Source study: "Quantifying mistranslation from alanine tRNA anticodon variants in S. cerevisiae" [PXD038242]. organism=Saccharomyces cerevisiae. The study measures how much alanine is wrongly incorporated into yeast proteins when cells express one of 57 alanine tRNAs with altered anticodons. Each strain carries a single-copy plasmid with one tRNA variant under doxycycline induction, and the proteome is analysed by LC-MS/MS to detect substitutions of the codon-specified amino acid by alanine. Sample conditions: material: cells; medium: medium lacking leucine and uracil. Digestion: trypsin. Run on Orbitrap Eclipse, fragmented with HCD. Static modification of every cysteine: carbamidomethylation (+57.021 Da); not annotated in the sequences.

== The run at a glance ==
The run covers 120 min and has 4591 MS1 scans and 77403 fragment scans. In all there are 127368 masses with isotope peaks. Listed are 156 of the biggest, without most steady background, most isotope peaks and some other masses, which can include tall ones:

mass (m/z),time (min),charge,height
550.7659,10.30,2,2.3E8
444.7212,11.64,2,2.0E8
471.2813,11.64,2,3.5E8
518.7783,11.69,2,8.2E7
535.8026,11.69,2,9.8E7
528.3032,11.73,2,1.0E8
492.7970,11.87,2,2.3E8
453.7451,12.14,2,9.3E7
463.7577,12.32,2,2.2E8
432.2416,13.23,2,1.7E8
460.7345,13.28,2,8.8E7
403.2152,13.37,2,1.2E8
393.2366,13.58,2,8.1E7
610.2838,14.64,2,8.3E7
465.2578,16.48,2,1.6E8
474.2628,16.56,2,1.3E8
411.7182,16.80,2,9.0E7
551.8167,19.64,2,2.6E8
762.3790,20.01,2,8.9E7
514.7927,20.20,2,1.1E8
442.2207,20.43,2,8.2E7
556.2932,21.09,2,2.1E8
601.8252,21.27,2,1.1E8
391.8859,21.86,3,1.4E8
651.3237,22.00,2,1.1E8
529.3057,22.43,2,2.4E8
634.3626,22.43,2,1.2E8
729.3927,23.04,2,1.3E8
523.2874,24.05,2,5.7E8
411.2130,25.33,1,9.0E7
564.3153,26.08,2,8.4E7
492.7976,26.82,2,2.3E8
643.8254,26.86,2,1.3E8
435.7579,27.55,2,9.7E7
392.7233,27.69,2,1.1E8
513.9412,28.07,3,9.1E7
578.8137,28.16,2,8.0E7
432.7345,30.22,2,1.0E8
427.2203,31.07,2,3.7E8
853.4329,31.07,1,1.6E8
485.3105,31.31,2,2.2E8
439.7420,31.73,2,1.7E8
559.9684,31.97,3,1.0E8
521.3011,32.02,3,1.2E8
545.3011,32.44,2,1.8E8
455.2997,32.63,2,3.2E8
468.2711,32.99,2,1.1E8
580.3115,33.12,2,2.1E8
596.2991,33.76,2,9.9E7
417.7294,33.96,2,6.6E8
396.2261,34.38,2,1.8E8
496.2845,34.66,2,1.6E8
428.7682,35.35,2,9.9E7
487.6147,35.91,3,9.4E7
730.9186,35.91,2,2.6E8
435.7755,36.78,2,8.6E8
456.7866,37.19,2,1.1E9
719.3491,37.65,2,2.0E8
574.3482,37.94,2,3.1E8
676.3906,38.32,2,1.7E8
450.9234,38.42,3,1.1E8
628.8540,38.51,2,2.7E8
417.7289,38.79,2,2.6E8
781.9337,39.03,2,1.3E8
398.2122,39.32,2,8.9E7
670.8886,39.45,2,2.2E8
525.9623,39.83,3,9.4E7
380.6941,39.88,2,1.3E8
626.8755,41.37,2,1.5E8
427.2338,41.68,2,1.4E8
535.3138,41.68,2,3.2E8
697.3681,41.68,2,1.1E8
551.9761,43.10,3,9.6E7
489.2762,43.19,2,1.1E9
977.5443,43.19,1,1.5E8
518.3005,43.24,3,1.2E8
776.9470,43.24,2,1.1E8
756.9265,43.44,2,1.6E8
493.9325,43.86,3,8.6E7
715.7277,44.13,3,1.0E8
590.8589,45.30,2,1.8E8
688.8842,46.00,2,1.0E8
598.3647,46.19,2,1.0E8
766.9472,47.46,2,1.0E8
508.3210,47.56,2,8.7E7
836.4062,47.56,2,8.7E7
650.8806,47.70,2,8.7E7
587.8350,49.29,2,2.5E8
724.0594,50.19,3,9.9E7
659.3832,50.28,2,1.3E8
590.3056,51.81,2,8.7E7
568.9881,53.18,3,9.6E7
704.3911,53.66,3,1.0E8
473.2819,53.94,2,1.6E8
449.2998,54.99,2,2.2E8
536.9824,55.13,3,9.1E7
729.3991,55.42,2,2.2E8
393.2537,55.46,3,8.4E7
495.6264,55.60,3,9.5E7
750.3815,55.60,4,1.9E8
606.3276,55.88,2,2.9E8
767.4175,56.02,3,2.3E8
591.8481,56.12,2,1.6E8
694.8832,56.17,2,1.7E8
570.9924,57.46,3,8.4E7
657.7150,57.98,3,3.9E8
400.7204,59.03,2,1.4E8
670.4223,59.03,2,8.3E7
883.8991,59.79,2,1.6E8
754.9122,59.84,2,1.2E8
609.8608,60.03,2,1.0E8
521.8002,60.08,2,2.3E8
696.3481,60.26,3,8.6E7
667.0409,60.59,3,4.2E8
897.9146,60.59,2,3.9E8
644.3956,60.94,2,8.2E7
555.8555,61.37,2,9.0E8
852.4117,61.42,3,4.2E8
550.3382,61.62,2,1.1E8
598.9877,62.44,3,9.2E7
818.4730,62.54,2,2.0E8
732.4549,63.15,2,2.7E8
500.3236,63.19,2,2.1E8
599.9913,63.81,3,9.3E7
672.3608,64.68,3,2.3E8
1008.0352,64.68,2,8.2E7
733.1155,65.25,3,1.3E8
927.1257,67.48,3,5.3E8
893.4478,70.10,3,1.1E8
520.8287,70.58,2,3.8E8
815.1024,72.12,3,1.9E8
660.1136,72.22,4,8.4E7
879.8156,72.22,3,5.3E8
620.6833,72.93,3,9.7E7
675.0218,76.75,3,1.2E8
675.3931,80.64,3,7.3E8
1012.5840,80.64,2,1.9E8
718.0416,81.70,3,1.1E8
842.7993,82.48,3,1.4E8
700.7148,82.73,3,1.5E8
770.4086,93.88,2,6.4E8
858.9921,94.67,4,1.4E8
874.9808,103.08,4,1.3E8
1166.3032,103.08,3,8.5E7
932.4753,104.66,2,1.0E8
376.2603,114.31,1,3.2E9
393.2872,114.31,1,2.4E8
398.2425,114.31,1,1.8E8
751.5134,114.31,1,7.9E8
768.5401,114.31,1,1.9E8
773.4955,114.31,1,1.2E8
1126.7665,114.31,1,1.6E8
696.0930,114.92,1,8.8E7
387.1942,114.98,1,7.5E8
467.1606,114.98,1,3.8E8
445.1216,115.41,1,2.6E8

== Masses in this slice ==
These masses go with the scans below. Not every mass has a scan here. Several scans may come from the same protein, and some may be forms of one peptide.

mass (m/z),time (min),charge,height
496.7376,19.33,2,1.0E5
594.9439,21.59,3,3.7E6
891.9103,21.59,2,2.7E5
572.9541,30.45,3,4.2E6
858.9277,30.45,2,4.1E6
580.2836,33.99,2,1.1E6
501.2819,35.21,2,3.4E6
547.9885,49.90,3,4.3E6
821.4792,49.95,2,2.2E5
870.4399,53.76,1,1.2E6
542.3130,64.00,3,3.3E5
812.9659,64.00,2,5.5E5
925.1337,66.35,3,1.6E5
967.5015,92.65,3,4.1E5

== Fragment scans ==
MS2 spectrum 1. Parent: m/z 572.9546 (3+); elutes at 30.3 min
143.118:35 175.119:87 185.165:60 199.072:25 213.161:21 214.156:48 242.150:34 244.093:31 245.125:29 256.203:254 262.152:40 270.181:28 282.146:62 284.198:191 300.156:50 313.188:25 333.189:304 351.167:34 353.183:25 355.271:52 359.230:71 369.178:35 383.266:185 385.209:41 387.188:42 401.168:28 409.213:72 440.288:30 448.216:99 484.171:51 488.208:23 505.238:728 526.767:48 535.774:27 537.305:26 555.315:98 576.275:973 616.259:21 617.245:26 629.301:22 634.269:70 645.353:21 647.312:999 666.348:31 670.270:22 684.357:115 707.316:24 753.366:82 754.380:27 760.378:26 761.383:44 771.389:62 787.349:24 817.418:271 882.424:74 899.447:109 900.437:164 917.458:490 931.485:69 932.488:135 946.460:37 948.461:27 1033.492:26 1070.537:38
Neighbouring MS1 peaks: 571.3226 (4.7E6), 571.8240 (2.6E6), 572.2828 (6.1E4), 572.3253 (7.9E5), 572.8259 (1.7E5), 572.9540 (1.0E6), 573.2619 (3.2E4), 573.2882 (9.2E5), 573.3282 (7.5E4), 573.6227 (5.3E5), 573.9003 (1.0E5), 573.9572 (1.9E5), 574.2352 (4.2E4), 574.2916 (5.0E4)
Peak annotations: 647.312 = y(7), 576.275 = y(6), 505.238 = y(5), 333.189 = y(3), 817.418 = y(8), 256.203 = a(2), 284.198 = b(2), 383.266 = b(3), 900.437 = b(8), 684.357 = b(6), 448.216 = y(4), 555.315 = b(5), 175.119 = y(1), 882.424 = b(8)-H2O, 409.213 = y(8) 2+, 771.389 = b(7), 282.146 = internal EK(ac)-H2O, 185.165 = internal LV-CO, 355.271 = a(3), 300.156 = internal EK(ac), 526.767 = b(9)-H2O 2+, 214.156 = internal K(ac)A-CO, 387.188 = internal SEK(ac), 385.209 = internal LVGD, 262.152 = y(2), 1070.537 = b(9), 946.460 = y(9), 369.178 = internal SEK(ac)-H2O, 143.118 = a(1), 242.150 = internal K(ac)A, 666.348 = b(6)-H2O, 244.093 = internal AGD, 440.288 = b(4), 245.125 = y(2)-NH3, 270.181 = internal LVG, 401.168 = internal VGDE, 535.774 = b(9) 2+, 1033.492 = y(10), 537.305 = b(5)-H2O, 313.188 = internal K(ac)AA, 488.208 = y(5)-NH3, 629.301 = y(7)-H2O, 213.161 = internal LV
Best match: K(ac)LVGDESEK(ac)AAGDASR
Confidence: 70%
Close rivals: (ac)-KLVGDESEK(ac)AAGDASR 5%; something else 25%
From: 1,3-beta-glucan synthase component FKS1 (FKS1, P38631), if the peptide is right

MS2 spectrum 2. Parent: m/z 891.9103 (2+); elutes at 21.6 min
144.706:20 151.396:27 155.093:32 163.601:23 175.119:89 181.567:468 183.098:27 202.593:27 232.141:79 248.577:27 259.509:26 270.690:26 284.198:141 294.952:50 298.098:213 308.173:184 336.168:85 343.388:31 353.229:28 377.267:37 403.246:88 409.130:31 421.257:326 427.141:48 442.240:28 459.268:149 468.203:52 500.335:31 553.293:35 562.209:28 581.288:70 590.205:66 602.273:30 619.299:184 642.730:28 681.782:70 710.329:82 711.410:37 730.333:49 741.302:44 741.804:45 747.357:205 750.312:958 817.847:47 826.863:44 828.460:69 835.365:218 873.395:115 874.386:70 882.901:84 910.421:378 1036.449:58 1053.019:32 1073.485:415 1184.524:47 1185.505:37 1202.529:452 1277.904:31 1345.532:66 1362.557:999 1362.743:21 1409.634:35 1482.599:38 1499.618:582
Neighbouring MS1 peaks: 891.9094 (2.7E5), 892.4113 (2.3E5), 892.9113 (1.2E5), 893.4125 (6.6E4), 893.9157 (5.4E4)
Peak annotations: 1362.557 = y(10), 750.312 = y(11) 2+, 1499.618 = y(11), 1202.529 = y(9), 1073.485 = y(8), 910.421 = y(7), 421.257 = b(3), 835.365 = y(12) 2+, 298.098 = internal HC, 747.357 = y(6), 308.173 = internal K(ac)H, 619.299 = y(5), 459.268 = y(4), 284.198 = b(2), 873.395 = b(6), 175.119 = y(1), 403.246 = b(3)-H2O, 882.901 = p-H2O 2+, 710.329 = b(5), 232.141 = y(2), 581.288 = b(4), 681.782 = y(10) 2+, 590.205 = internal HCEY, 1345.532 = y(10)-NH3, 1036.449 = b(7), 468.203 = internal K(ac)HC, 730.333 = y(6)-NH3, 427.141 = internal HCE, 1184.524 = y(9)-H2O, 741.804 = y(11)-NH3 2+, 741.302 = y(11)-H2O 2+, 1482.599 = y(11)-NH3, 1185.505 = y(9)-NH3, 553.293 = a(4), 409.130 = internal HCE-H2O, 602.273 = y(5)-NH3, 442.240 = y(4)-NH3
Best match: IK(ac)HCEYYQCGK(ac)GR
Confidence: 90%
From: 1,3-beta-glucan synthase component FKS1 (FKS1, P38631) (or a close relative)

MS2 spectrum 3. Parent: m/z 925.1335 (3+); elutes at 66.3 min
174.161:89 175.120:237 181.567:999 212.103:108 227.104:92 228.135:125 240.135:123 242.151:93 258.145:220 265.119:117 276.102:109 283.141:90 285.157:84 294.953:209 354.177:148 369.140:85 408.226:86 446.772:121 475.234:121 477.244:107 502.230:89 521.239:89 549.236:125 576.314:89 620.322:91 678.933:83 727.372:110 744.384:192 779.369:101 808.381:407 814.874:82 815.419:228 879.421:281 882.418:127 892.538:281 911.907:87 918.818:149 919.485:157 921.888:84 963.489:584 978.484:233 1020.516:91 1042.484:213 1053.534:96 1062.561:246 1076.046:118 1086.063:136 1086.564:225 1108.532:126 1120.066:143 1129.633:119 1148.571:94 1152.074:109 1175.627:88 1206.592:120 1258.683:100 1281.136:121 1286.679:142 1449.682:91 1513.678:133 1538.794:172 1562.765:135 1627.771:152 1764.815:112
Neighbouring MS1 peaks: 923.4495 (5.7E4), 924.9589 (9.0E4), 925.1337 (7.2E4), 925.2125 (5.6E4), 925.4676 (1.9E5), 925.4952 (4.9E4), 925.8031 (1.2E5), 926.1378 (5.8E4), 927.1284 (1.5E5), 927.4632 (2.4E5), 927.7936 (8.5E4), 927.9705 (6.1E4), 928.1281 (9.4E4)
Peak annotations: 808.381 = y(7), 879.421 = y(8), 175.120 = y(1), 978.484 = y(9)-CH4SO, 815.419 = y(8)-CH4SO, 1042.484 = y(9), 744.384 = y(7)-CH4SO, 1120.066 = y(20)-CH4SO 2+, 1562.765 = y(14)-CH4SO, 1513.678 = y(13), 882.418 = y(15) 2+, 1206.592 = y(11)-CH4SO, 1152.074 = y(20) 2+, 620.322 = y(5), 1449.682 = y(13)-CH4SO, 283.141 = b(4)-H2O
Best match: GGVSK(ac)AQK(ac)GLHLNEDIYAGMNAM(ox)LR
Confidence: 40%
Close rivals: something else 60%
From: 1,3-beta-glucan synthase component FKS1 (FKS1, P38631), if the peptide is right

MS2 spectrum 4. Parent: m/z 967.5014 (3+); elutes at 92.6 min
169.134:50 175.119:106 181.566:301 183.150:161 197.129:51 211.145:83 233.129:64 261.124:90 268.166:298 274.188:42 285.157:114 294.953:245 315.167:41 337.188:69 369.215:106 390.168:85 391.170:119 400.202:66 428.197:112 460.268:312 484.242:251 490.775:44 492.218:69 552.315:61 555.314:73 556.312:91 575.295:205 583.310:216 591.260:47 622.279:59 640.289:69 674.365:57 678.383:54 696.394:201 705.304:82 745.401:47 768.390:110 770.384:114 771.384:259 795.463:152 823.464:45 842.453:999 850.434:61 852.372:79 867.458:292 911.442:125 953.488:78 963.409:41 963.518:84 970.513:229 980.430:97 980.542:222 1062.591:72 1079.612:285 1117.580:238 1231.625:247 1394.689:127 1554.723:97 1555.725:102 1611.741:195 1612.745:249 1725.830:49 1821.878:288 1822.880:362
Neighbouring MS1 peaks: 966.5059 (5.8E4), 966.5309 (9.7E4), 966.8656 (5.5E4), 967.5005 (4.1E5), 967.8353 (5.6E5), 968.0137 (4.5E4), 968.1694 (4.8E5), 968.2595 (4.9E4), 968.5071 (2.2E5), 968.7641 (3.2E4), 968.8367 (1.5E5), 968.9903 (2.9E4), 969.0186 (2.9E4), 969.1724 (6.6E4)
Peak annotations: 842.453 = y(7), 1822.880 = y(15) isotope, 460.268 = y(3), 268.166 = internal K(ac)P, 867.458 = b(7), 1821.878 = y(15), 1079.612 = b(9), 484.242 = internal PK(ac)TD, 1612.745 = y(13) isotope, 1231.625 = y(10), 1117.580 = y(9), 970.513 = y(8), 980.542 = b(8), 583.310 = internal PK(ac)TDV, 575.295 = y(4), 696.394 = internal PK(ac)TDVL, 1611.741 = y(13), 183.150 = internal PI-CO, 1394.689 = y(11), 911.442 = y(15) 2+, 285.157 = b(2), 428.197 = internal PIGC, 768.390 = b(6), 175.119 = y(1), 369.215 = internal PK(ac)T, 1555.725 = y(12) isotope, 1554.723 = y(12), 963.518 = b(8)-NH3, 211.145 = internal PI, 705.304 = internal PIGCYN, 953.488 = y(8)-NH3, 1062.591 = b(9)-NH3, 850.434 = b(7)-NH3, 552.315 = b(4), 674.365 = y(5), 197.129 = internal VP, 169.134 = internal VP-CO, 745.401 = y(6), 591.260 = internal PIGCY, 490.775 = b(8) 2+, 274.188 = y(2)
Best match: NK(ac)PK(ac)TDVLVPIGCYNFQPAVDWVR
Confidence: 85%
Close rivals: something else 15%
From: 1,3-beta-glucan synthase component FKS1 (FKS1, P38631)

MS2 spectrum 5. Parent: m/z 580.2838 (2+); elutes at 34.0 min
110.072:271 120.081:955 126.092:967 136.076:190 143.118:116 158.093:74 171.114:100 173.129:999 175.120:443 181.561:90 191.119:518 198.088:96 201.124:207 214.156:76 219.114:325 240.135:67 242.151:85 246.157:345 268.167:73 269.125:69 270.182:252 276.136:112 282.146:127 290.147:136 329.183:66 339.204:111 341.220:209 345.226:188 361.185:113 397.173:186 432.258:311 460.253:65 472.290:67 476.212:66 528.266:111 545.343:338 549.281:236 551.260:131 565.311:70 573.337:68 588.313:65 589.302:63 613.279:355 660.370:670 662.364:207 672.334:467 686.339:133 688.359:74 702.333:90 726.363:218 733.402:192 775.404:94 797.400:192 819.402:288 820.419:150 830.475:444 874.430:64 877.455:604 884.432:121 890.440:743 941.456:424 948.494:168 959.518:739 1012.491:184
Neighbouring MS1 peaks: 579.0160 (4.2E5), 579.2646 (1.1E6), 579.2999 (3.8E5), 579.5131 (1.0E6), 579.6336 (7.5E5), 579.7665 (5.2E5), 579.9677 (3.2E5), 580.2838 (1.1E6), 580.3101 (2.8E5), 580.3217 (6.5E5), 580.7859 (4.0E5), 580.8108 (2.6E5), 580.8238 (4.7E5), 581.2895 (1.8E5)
Peak annotations: 120.081 = imm F, 877.455 = y(9)-CH4SO, 191.119 = a(2), 175.120 = y(1), 941.456 = y(9), 613.279 = y(5), 246.157 = y(2), 219.114 = b(2), 549.281 = y(5)-CH4SO, 726.363 = y(6), 662.364 = y(6)-CH4SO, 797.400 = y(7), 733.402 = y(7)-CH4SO, 136.076 = imm Y, 1012.491 = y(10), 948.494 = y(10)-CH4SO, 884.432 = y(8), 276.136 = b(3), 158.093 = y(1)-NH3, 329.183 = internal GSAI
Best match: FAGSAIYM(ox)GAR
Confidence: 80%
Close rivals: FAGSAIYMGSR 15%
From: 1,3-beta-glucan synthase component FKS1 (FKS1, P38631), if the peptide is right

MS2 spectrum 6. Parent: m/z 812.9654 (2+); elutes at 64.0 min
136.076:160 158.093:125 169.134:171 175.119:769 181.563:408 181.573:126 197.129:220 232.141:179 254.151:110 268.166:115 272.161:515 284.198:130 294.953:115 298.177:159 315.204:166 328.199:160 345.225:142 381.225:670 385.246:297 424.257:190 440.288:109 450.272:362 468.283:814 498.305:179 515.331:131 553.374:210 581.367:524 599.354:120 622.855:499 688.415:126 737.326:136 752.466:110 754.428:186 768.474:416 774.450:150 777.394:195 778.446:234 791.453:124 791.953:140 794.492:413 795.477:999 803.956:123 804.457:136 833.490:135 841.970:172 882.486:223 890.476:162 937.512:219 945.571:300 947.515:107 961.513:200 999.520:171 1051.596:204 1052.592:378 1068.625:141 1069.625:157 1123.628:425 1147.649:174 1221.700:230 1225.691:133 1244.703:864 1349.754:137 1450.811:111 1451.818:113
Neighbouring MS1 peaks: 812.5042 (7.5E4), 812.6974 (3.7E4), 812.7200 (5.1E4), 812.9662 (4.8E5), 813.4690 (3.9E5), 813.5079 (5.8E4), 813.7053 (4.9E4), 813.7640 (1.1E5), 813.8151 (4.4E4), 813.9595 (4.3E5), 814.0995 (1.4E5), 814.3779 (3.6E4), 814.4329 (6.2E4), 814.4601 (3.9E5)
Peak annotations: 1244.703 = y(10), 175.119 = y(1), 381.225 = b(3), 622.855 = y(10) 2+, 1221.700 = b(10), 197.129 = a(2), 937.512 = y(7), 1051.596 = b(9), 1147.649 = y(9), 136.076 = imm Y, 774.450 = y(6), 1349.754 = b(11), 804.457 = p-NH3 2+, 688.415 = b(6), 158.093 = y(1)-NH3, 803.956 = p-H2O 2+, 1451.818 = b(12) isotope, 1450.811 = b(12)
Best match: (pyro)-QIRPPIYSLK(ac)QTR
Confidence: 99%
From: 1,3-beta-glucan synthase component FKS1 (FKS1, P38631)

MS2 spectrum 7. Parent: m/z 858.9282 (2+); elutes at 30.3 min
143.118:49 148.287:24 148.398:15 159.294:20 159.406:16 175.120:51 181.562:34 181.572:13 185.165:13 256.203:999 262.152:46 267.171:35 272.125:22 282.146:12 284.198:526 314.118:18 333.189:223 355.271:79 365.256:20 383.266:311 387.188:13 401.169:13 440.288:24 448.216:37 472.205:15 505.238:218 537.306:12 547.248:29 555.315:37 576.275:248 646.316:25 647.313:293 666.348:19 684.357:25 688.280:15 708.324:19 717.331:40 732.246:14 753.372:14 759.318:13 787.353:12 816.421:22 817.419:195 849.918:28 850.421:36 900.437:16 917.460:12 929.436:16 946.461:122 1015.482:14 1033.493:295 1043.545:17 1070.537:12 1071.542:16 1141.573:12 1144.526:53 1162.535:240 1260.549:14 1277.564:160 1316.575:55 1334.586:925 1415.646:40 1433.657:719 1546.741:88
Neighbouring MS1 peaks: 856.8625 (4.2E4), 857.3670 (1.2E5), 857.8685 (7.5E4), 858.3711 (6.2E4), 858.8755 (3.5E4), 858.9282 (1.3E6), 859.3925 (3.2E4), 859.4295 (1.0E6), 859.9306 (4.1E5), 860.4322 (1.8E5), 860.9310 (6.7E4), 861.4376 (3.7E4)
Peak annotations: 256.203 = a(2), 1334.586 = y(13), 1433.657 = y(14), 284.198 = b(2), 383.266 = b(3), 1033.493 = y(10), 647.313 = y(7), 576.275 = y(6), 1162.535 = y(11), 333.189 = y(3), 505.238 = y(5), 817.419 = y(8), 1277.564 = y(12), 946.461 = y(9), 1546.741 = y(15), 355.271 = a(3), 1316.575 = y(13)-H2O, 1144.526 = y(11)-H2O, 175.120 = y(1), 143.118 = a(1), 262.152 = y(2), 717.331 = y(14) 2+, 1415.646 = y(14)-H2O, 555.315 = b(5), 448.216 = y(4), 850.421 = p-H2O 2+ isotope, 267.171 = b(2)-NH3, 849.918 = p-H2O 2+, 684.357 = b(6), 440.288 = b(4), 272.125 = internal VGD, 365.256 = b(3)-H2O, 666.348 = b(6)-H2O, 708.324 = y(14)-H2O 2+, 900.437 = b(8), 929.436 = y(9)-NH3, 1071.542 = b(9) isotope, 1015.482 = y(10)-H2O, 753.372 = b(7)-H2O, 387.188 = internal SEK(ac), 401.169 = internal VGDE, 1070.537 = b(9), 1141.573 = b(10), 537.306 = b(5)-H2O
Best match: K(ac)LVGDESEK(ac)AAGDASR
Confidence: 90%
From: 1,3-beta-glucan synthase component FKS1 (FKS1, P38631)

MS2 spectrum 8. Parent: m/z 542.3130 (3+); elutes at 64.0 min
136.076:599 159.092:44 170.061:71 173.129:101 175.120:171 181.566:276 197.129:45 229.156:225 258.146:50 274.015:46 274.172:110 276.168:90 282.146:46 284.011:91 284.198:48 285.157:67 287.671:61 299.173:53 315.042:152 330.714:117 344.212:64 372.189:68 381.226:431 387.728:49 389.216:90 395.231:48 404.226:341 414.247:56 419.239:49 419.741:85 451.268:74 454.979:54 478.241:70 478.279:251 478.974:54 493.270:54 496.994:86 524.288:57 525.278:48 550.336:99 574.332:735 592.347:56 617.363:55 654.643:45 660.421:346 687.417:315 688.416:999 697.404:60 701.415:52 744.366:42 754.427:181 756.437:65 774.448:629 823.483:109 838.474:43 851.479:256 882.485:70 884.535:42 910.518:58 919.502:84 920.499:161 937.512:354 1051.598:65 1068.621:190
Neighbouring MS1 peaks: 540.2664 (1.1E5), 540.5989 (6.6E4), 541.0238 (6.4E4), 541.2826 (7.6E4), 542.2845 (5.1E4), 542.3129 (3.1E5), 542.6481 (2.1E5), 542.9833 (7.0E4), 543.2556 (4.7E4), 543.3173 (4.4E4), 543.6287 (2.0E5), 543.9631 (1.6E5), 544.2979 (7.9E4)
Same neutral mass as scan 6, at another charge and at about the same time. The peaks in common include that scan's b(3), b(6), b(9), y(1), y(6) and y(7).
Peak annotations: 688.416 = b(6), 574.332 = y(4), 774.448 = y(6), 136.076 = imm Y, 381.226 = b(3), 937.512 = y(7), 660.421 = a(6), 404.226 = y(3), 687.417 = y(5), 851.479 = b(7), 478.279 = b(4), 175.120 = y(1), 920.499 = b(8)-H2O, 823.483 = a(7), 276.168 = y(2), 919.502 = y(7)-H2O, 1051.598 = b(9), 756.437 = y(6)-H2O, 344.212 = y(5) 2+, 287.671 = y(4) 2+, 299.173 = internal K(ac)Q, 387.728 = y(6) 2+, 284.198 = internal LK(ac), 197.129 = a(2)
Best match: (pyro)-QIRPPIYSLK(ac)QTR
Confidence: 99%
From: 1,3-beta-glucan synthase component FKS1 (FKS1, P38631)

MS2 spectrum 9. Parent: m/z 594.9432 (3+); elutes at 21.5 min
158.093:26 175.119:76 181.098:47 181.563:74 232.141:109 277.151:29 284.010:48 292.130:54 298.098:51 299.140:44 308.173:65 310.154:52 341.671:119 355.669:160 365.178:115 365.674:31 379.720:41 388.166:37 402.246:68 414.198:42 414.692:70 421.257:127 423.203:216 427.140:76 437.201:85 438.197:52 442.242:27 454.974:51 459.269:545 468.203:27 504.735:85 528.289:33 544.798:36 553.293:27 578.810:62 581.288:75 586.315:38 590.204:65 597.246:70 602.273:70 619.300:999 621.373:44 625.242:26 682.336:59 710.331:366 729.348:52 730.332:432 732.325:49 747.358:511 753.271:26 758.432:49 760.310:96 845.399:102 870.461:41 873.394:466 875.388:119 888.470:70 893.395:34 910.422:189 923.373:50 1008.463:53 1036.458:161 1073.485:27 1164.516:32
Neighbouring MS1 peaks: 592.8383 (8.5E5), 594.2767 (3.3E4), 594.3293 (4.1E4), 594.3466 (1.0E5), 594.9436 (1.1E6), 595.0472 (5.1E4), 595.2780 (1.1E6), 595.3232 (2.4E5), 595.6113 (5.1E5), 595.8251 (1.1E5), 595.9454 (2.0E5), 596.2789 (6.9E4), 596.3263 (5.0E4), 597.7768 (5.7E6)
Same neutral mass as scan 2, in a different charge state and at about the same time. Shared peaks include scan 2's b(7), y(1), y(2), y(4), y(5), y(6), y(7) and y(8).
Peak annotations: 619.300 = y(5), 459.269 = y(4), 747.358 = y(6), 873.394 = b(6), 730.332 = y(6)-NH3, 710.331 = b(5), 910.422 = y(7), 1036.458 = b(7), 355.669 = b(5) 2+, 421.257 = b(3), 232.141 = y(2), 845.399 = a(6), 437.201 = b(6) 2+, 175.119 = y(1), 427.140 = internal HCE, 581.288 = b(4), 602.273 = y(5)-NH3, 597.246 = internal K(ac)HCE, 402.246 = y(3), 590.204 = internal HCEY, 308.173 = internal K(ac)H, 682.336 = a(5), 292.130 = internal YQ, 1008.463 = a(7), 310.154 = y(5) 2+, 298.098 = internal HC, 388.166 = internal CGK(ac), 893.395 = y(7)-NH3, 1164.516 = b(8), 442.242 = y(4)-NH3, 468.203 = internal K(ac)HC, 1073.485 = y(8), 553.293 = a(4), 158.093 = y(1)-NH3
Best match: IK(ac)HCEYYQCGK(ac)GR
Confidence: 90%
From: 1,3-beta-glucan synthase component FKS1 (FKS1, P38631) (or a close relative)

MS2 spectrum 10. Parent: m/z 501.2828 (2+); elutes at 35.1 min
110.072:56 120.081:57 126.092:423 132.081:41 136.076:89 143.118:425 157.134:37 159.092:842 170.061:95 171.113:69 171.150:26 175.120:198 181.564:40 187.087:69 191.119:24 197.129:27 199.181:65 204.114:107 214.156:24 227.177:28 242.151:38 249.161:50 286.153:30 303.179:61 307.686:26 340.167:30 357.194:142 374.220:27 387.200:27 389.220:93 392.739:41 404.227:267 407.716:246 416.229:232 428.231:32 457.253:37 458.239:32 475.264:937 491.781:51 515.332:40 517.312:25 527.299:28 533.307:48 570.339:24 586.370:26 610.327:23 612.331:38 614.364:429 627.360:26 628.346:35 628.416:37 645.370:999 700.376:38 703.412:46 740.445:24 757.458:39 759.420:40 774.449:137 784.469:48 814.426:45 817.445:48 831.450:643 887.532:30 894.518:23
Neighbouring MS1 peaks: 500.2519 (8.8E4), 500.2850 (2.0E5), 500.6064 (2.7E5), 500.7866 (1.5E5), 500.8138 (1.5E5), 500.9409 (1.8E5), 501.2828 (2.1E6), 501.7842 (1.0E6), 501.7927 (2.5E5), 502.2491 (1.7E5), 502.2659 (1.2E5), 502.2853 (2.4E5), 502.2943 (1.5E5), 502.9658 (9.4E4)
Peak annotations: 645.370 = y(5), 475.264 = y(4), 159.092 = imm W, 831.450 = y(6), 143.118 = a(2), 126.092 = imm K(ac)-NH3, 404.227 = y(3), 407.716 = y(6)-NH3 2+, 416.229 = y(6) 2+, 175.120 = y(1), 357.194 = b(3), 171.113 = b(2), 303.179 = y(2), 814.426 = y(6)-NH3, 242.151 = internal K(ac)A, 457.253 = y(4)-H2O, 628.346 = y(5)-NH3, 458.239 = y(4)-NH3, 428.231 = internal WK(ac)A, 286.153 = y(2)-NH3, 527.299 = b(4), 387.200 = y(3)-NH3, 627.360 = y(5)-H2O, 214.156 = internal K(ac)A-CO
Best match: GLWK(ac)ATQR
Confidence: 99%
From: 1,3-beta-glucan synthase component FKS1 (FKS1, P38631) (or a close relative)
Probably co-isolated: LYSQNHEILLNR, 3+, precursor 500.61. Ions: 515.332 = y(4), 628.416 = y(5), 757.458 = y(6), 894.518 = y(7)

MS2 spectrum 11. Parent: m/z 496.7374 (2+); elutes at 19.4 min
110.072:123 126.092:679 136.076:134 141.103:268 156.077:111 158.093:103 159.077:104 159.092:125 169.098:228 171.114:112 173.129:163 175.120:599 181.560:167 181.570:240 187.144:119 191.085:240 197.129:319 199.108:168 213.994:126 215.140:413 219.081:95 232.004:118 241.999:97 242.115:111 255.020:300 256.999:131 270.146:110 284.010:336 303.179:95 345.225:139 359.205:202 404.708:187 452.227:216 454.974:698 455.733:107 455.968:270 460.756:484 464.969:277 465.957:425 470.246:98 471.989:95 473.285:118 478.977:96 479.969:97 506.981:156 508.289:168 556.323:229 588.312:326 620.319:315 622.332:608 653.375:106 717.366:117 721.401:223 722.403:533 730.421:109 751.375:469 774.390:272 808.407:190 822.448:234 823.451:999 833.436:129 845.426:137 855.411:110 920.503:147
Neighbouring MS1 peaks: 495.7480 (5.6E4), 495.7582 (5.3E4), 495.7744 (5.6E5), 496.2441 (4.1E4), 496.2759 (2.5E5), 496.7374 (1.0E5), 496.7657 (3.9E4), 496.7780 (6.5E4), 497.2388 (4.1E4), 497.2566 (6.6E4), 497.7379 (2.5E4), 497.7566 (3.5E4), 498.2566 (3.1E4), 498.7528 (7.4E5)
Peak annotations: 175.120 = y(1), 588.312 = y(5), 774.390 = y(6), 191.085 = a(2), 359.205 = y(3), 845.426 = y(7), 159.092 = imm W, 158.093 = y(1)-NH3, 219.081 = b(2)
Best match: M(ox)AWTQPSR
Confidence: 85%
Close rivals: something else 15%
From: 1,3-beta-glucan synthase component FKS1 (FKS1, P38631)

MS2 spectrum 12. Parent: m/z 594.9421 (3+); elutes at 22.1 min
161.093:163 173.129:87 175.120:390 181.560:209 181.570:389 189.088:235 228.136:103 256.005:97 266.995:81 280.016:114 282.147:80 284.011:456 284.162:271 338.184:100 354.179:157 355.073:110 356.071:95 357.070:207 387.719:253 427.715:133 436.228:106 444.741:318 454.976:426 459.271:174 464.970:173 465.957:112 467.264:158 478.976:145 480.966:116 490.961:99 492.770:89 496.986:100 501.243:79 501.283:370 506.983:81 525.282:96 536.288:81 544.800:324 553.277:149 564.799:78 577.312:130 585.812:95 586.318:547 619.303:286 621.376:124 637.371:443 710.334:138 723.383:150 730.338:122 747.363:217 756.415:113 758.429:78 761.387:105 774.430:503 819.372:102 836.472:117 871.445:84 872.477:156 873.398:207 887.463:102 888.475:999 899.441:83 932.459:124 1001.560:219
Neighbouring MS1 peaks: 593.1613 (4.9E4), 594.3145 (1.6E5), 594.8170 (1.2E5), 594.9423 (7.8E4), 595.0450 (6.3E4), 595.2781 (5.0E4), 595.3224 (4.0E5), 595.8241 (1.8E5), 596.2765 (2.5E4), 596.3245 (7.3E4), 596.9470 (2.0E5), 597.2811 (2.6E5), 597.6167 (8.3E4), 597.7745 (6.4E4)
Peak annotations: 175.120 = y(1), 619.303 = y(5), 747.363 = y(6), 873.398 = b(6), 459.271 = y(4), 710.334 = b(5), 730.338 = y(6)-NH3, 282.147 = b(4)-H2O 2+
Best match: IK(ac)HCEYYQCGK(ac)GR
Confidence: 40%
Close rivals: something else 60%
From: 1,3-beta-glucan synthase component FKS1 (FKS1, P38631) (or a close relative), if the peptide is right

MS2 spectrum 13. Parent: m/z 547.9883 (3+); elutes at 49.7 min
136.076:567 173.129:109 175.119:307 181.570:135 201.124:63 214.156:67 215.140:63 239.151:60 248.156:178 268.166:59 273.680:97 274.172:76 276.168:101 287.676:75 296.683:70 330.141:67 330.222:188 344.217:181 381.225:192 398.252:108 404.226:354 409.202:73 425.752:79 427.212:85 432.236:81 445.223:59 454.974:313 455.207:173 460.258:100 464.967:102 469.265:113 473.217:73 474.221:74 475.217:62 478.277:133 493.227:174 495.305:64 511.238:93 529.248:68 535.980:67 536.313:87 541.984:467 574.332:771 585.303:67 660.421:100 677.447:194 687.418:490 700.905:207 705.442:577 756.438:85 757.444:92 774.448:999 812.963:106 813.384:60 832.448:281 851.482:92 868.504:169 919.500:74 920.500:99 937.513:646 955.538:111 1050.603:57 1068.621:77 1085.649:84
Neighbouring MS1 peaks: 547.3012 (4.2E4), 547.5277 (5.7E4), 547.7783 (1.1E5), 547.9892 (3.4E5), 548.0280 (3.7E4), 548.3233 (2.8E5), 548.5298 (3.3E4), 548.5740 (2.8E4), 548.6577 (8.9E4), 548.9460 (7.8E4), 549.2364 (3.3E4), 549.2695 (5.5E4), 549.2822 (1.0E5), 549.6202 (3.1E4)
Against scan 8, this peptide measures about 17.03 Da heavier. The peaks in common include that scan's y(1), y(2), y(3), y(4), y(5), y(6) and y(7). Moved by the same mass: that scan's b(3) to 398.252, b(4) to 495.305, b(6) to 705.442, b(7) to 868.504, b(9) to 1068.621.
Peak annotations: 774.448 = y(6), 574.332 = y(4), 937.513 = y(7), 705.442 = b(6), 136.076 = imm Y, 687.418 = y(5), 541.984 = p-H2O 3+, 404.226 = y(3), 175.119 = y(1), 700.905 = y(11) 2+, 677.447 = a(6), 381.225 = b(3)-NH3, 248.156 = b(4) 2+, 868.504 = b(7), 478.277 = b(8) 2+, 955.538 = b(8), 173.129 = internal SL-CO, 398.252 = b(3), 276.168 = y(2), 460.258 = y(7)-H2O 2+, 757.444 = y(12) 2+, 851.482 = b(7)-NH3, 756.438 = y(6)-H2O, 425.752 = b(7)-H2O 2+, 1068.621 = b(9), 287.676 = b(5)-H2O 2+, 919.500 = y(7)-H2O, 296.683 = b(5) 2+, 214.156 = a(2), 495.305 = b(4), 201.124 = internal SL, 239.151 = b(4)-H2O 2+, 1050.603 = y(8)
Best match: QIRPPIYSLK(ac)QTR
Confidence: 99%
From: 1,3-beta-glucan synthase component FKS1 (FKS1, P38631)

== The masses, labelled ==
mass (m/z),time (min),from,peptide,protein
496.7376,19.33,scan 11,M(ox)AWTQPSR,FKS1
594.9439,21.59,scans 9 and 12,IK(ac)HCEYYQCGK(ac)GR,FKS1 (or a close relative)
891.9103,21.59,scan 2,IK(ac)HCEYYQCGK(ac)GR,FKS1 (or a close relative)
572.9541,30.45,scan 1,K(ac)LVGDESEK(ac)AAGDASR (uncertain),"FKS1, if the peptide is right"
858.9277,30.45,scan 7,K(ac)LVGDESEK(ac)AAGDASR,FKS1
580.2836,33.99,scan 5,FAGSAIYM(ox)GAR (uncertain),"FKS1, if the peptide is right"
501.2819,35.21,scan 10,GLWK(ac)ATQR,FKS1 (or a close relative)
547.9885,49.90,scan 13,QIRPPIYSLK(ac)QTR,FKS1
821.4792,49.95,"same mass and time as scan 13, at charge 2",QIRPPIYSLK(ac)QTR,FKS1
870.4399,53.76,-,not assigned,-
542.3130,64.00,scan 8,(pyro)-QIRPPIYSLK(ac)QTR,FKS1
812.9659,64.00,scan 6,(pyro)-QIRPPIYSLK(ac)QTR,FKS1
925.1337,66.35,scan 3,GGVSK(ac)AQK(ac)GLHLNEDIYAGMNAM(ox)LR (only a guess),"FKS1, if the peptide is right"
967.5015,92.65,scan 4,NK(ac)PK(ac)TDVLVPIGCYNFQPAVDWVR,FKS1

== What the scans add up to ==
- Scans 2, 4, 6, 7, 8, 9, 10, 11 and 13: 6 peptides of 1,3-beta-glucan synthase component FKS1 (FKS1, P38631). These scans cover residues 1236-1248, 1333-1356, 1382-1389, 1539-1554, 1721-1728 and 1779-1791 of its 1876 residues. 2 of the peptides could also come from a close relative. Scans 1, 3, 5 and 12 may belong here too.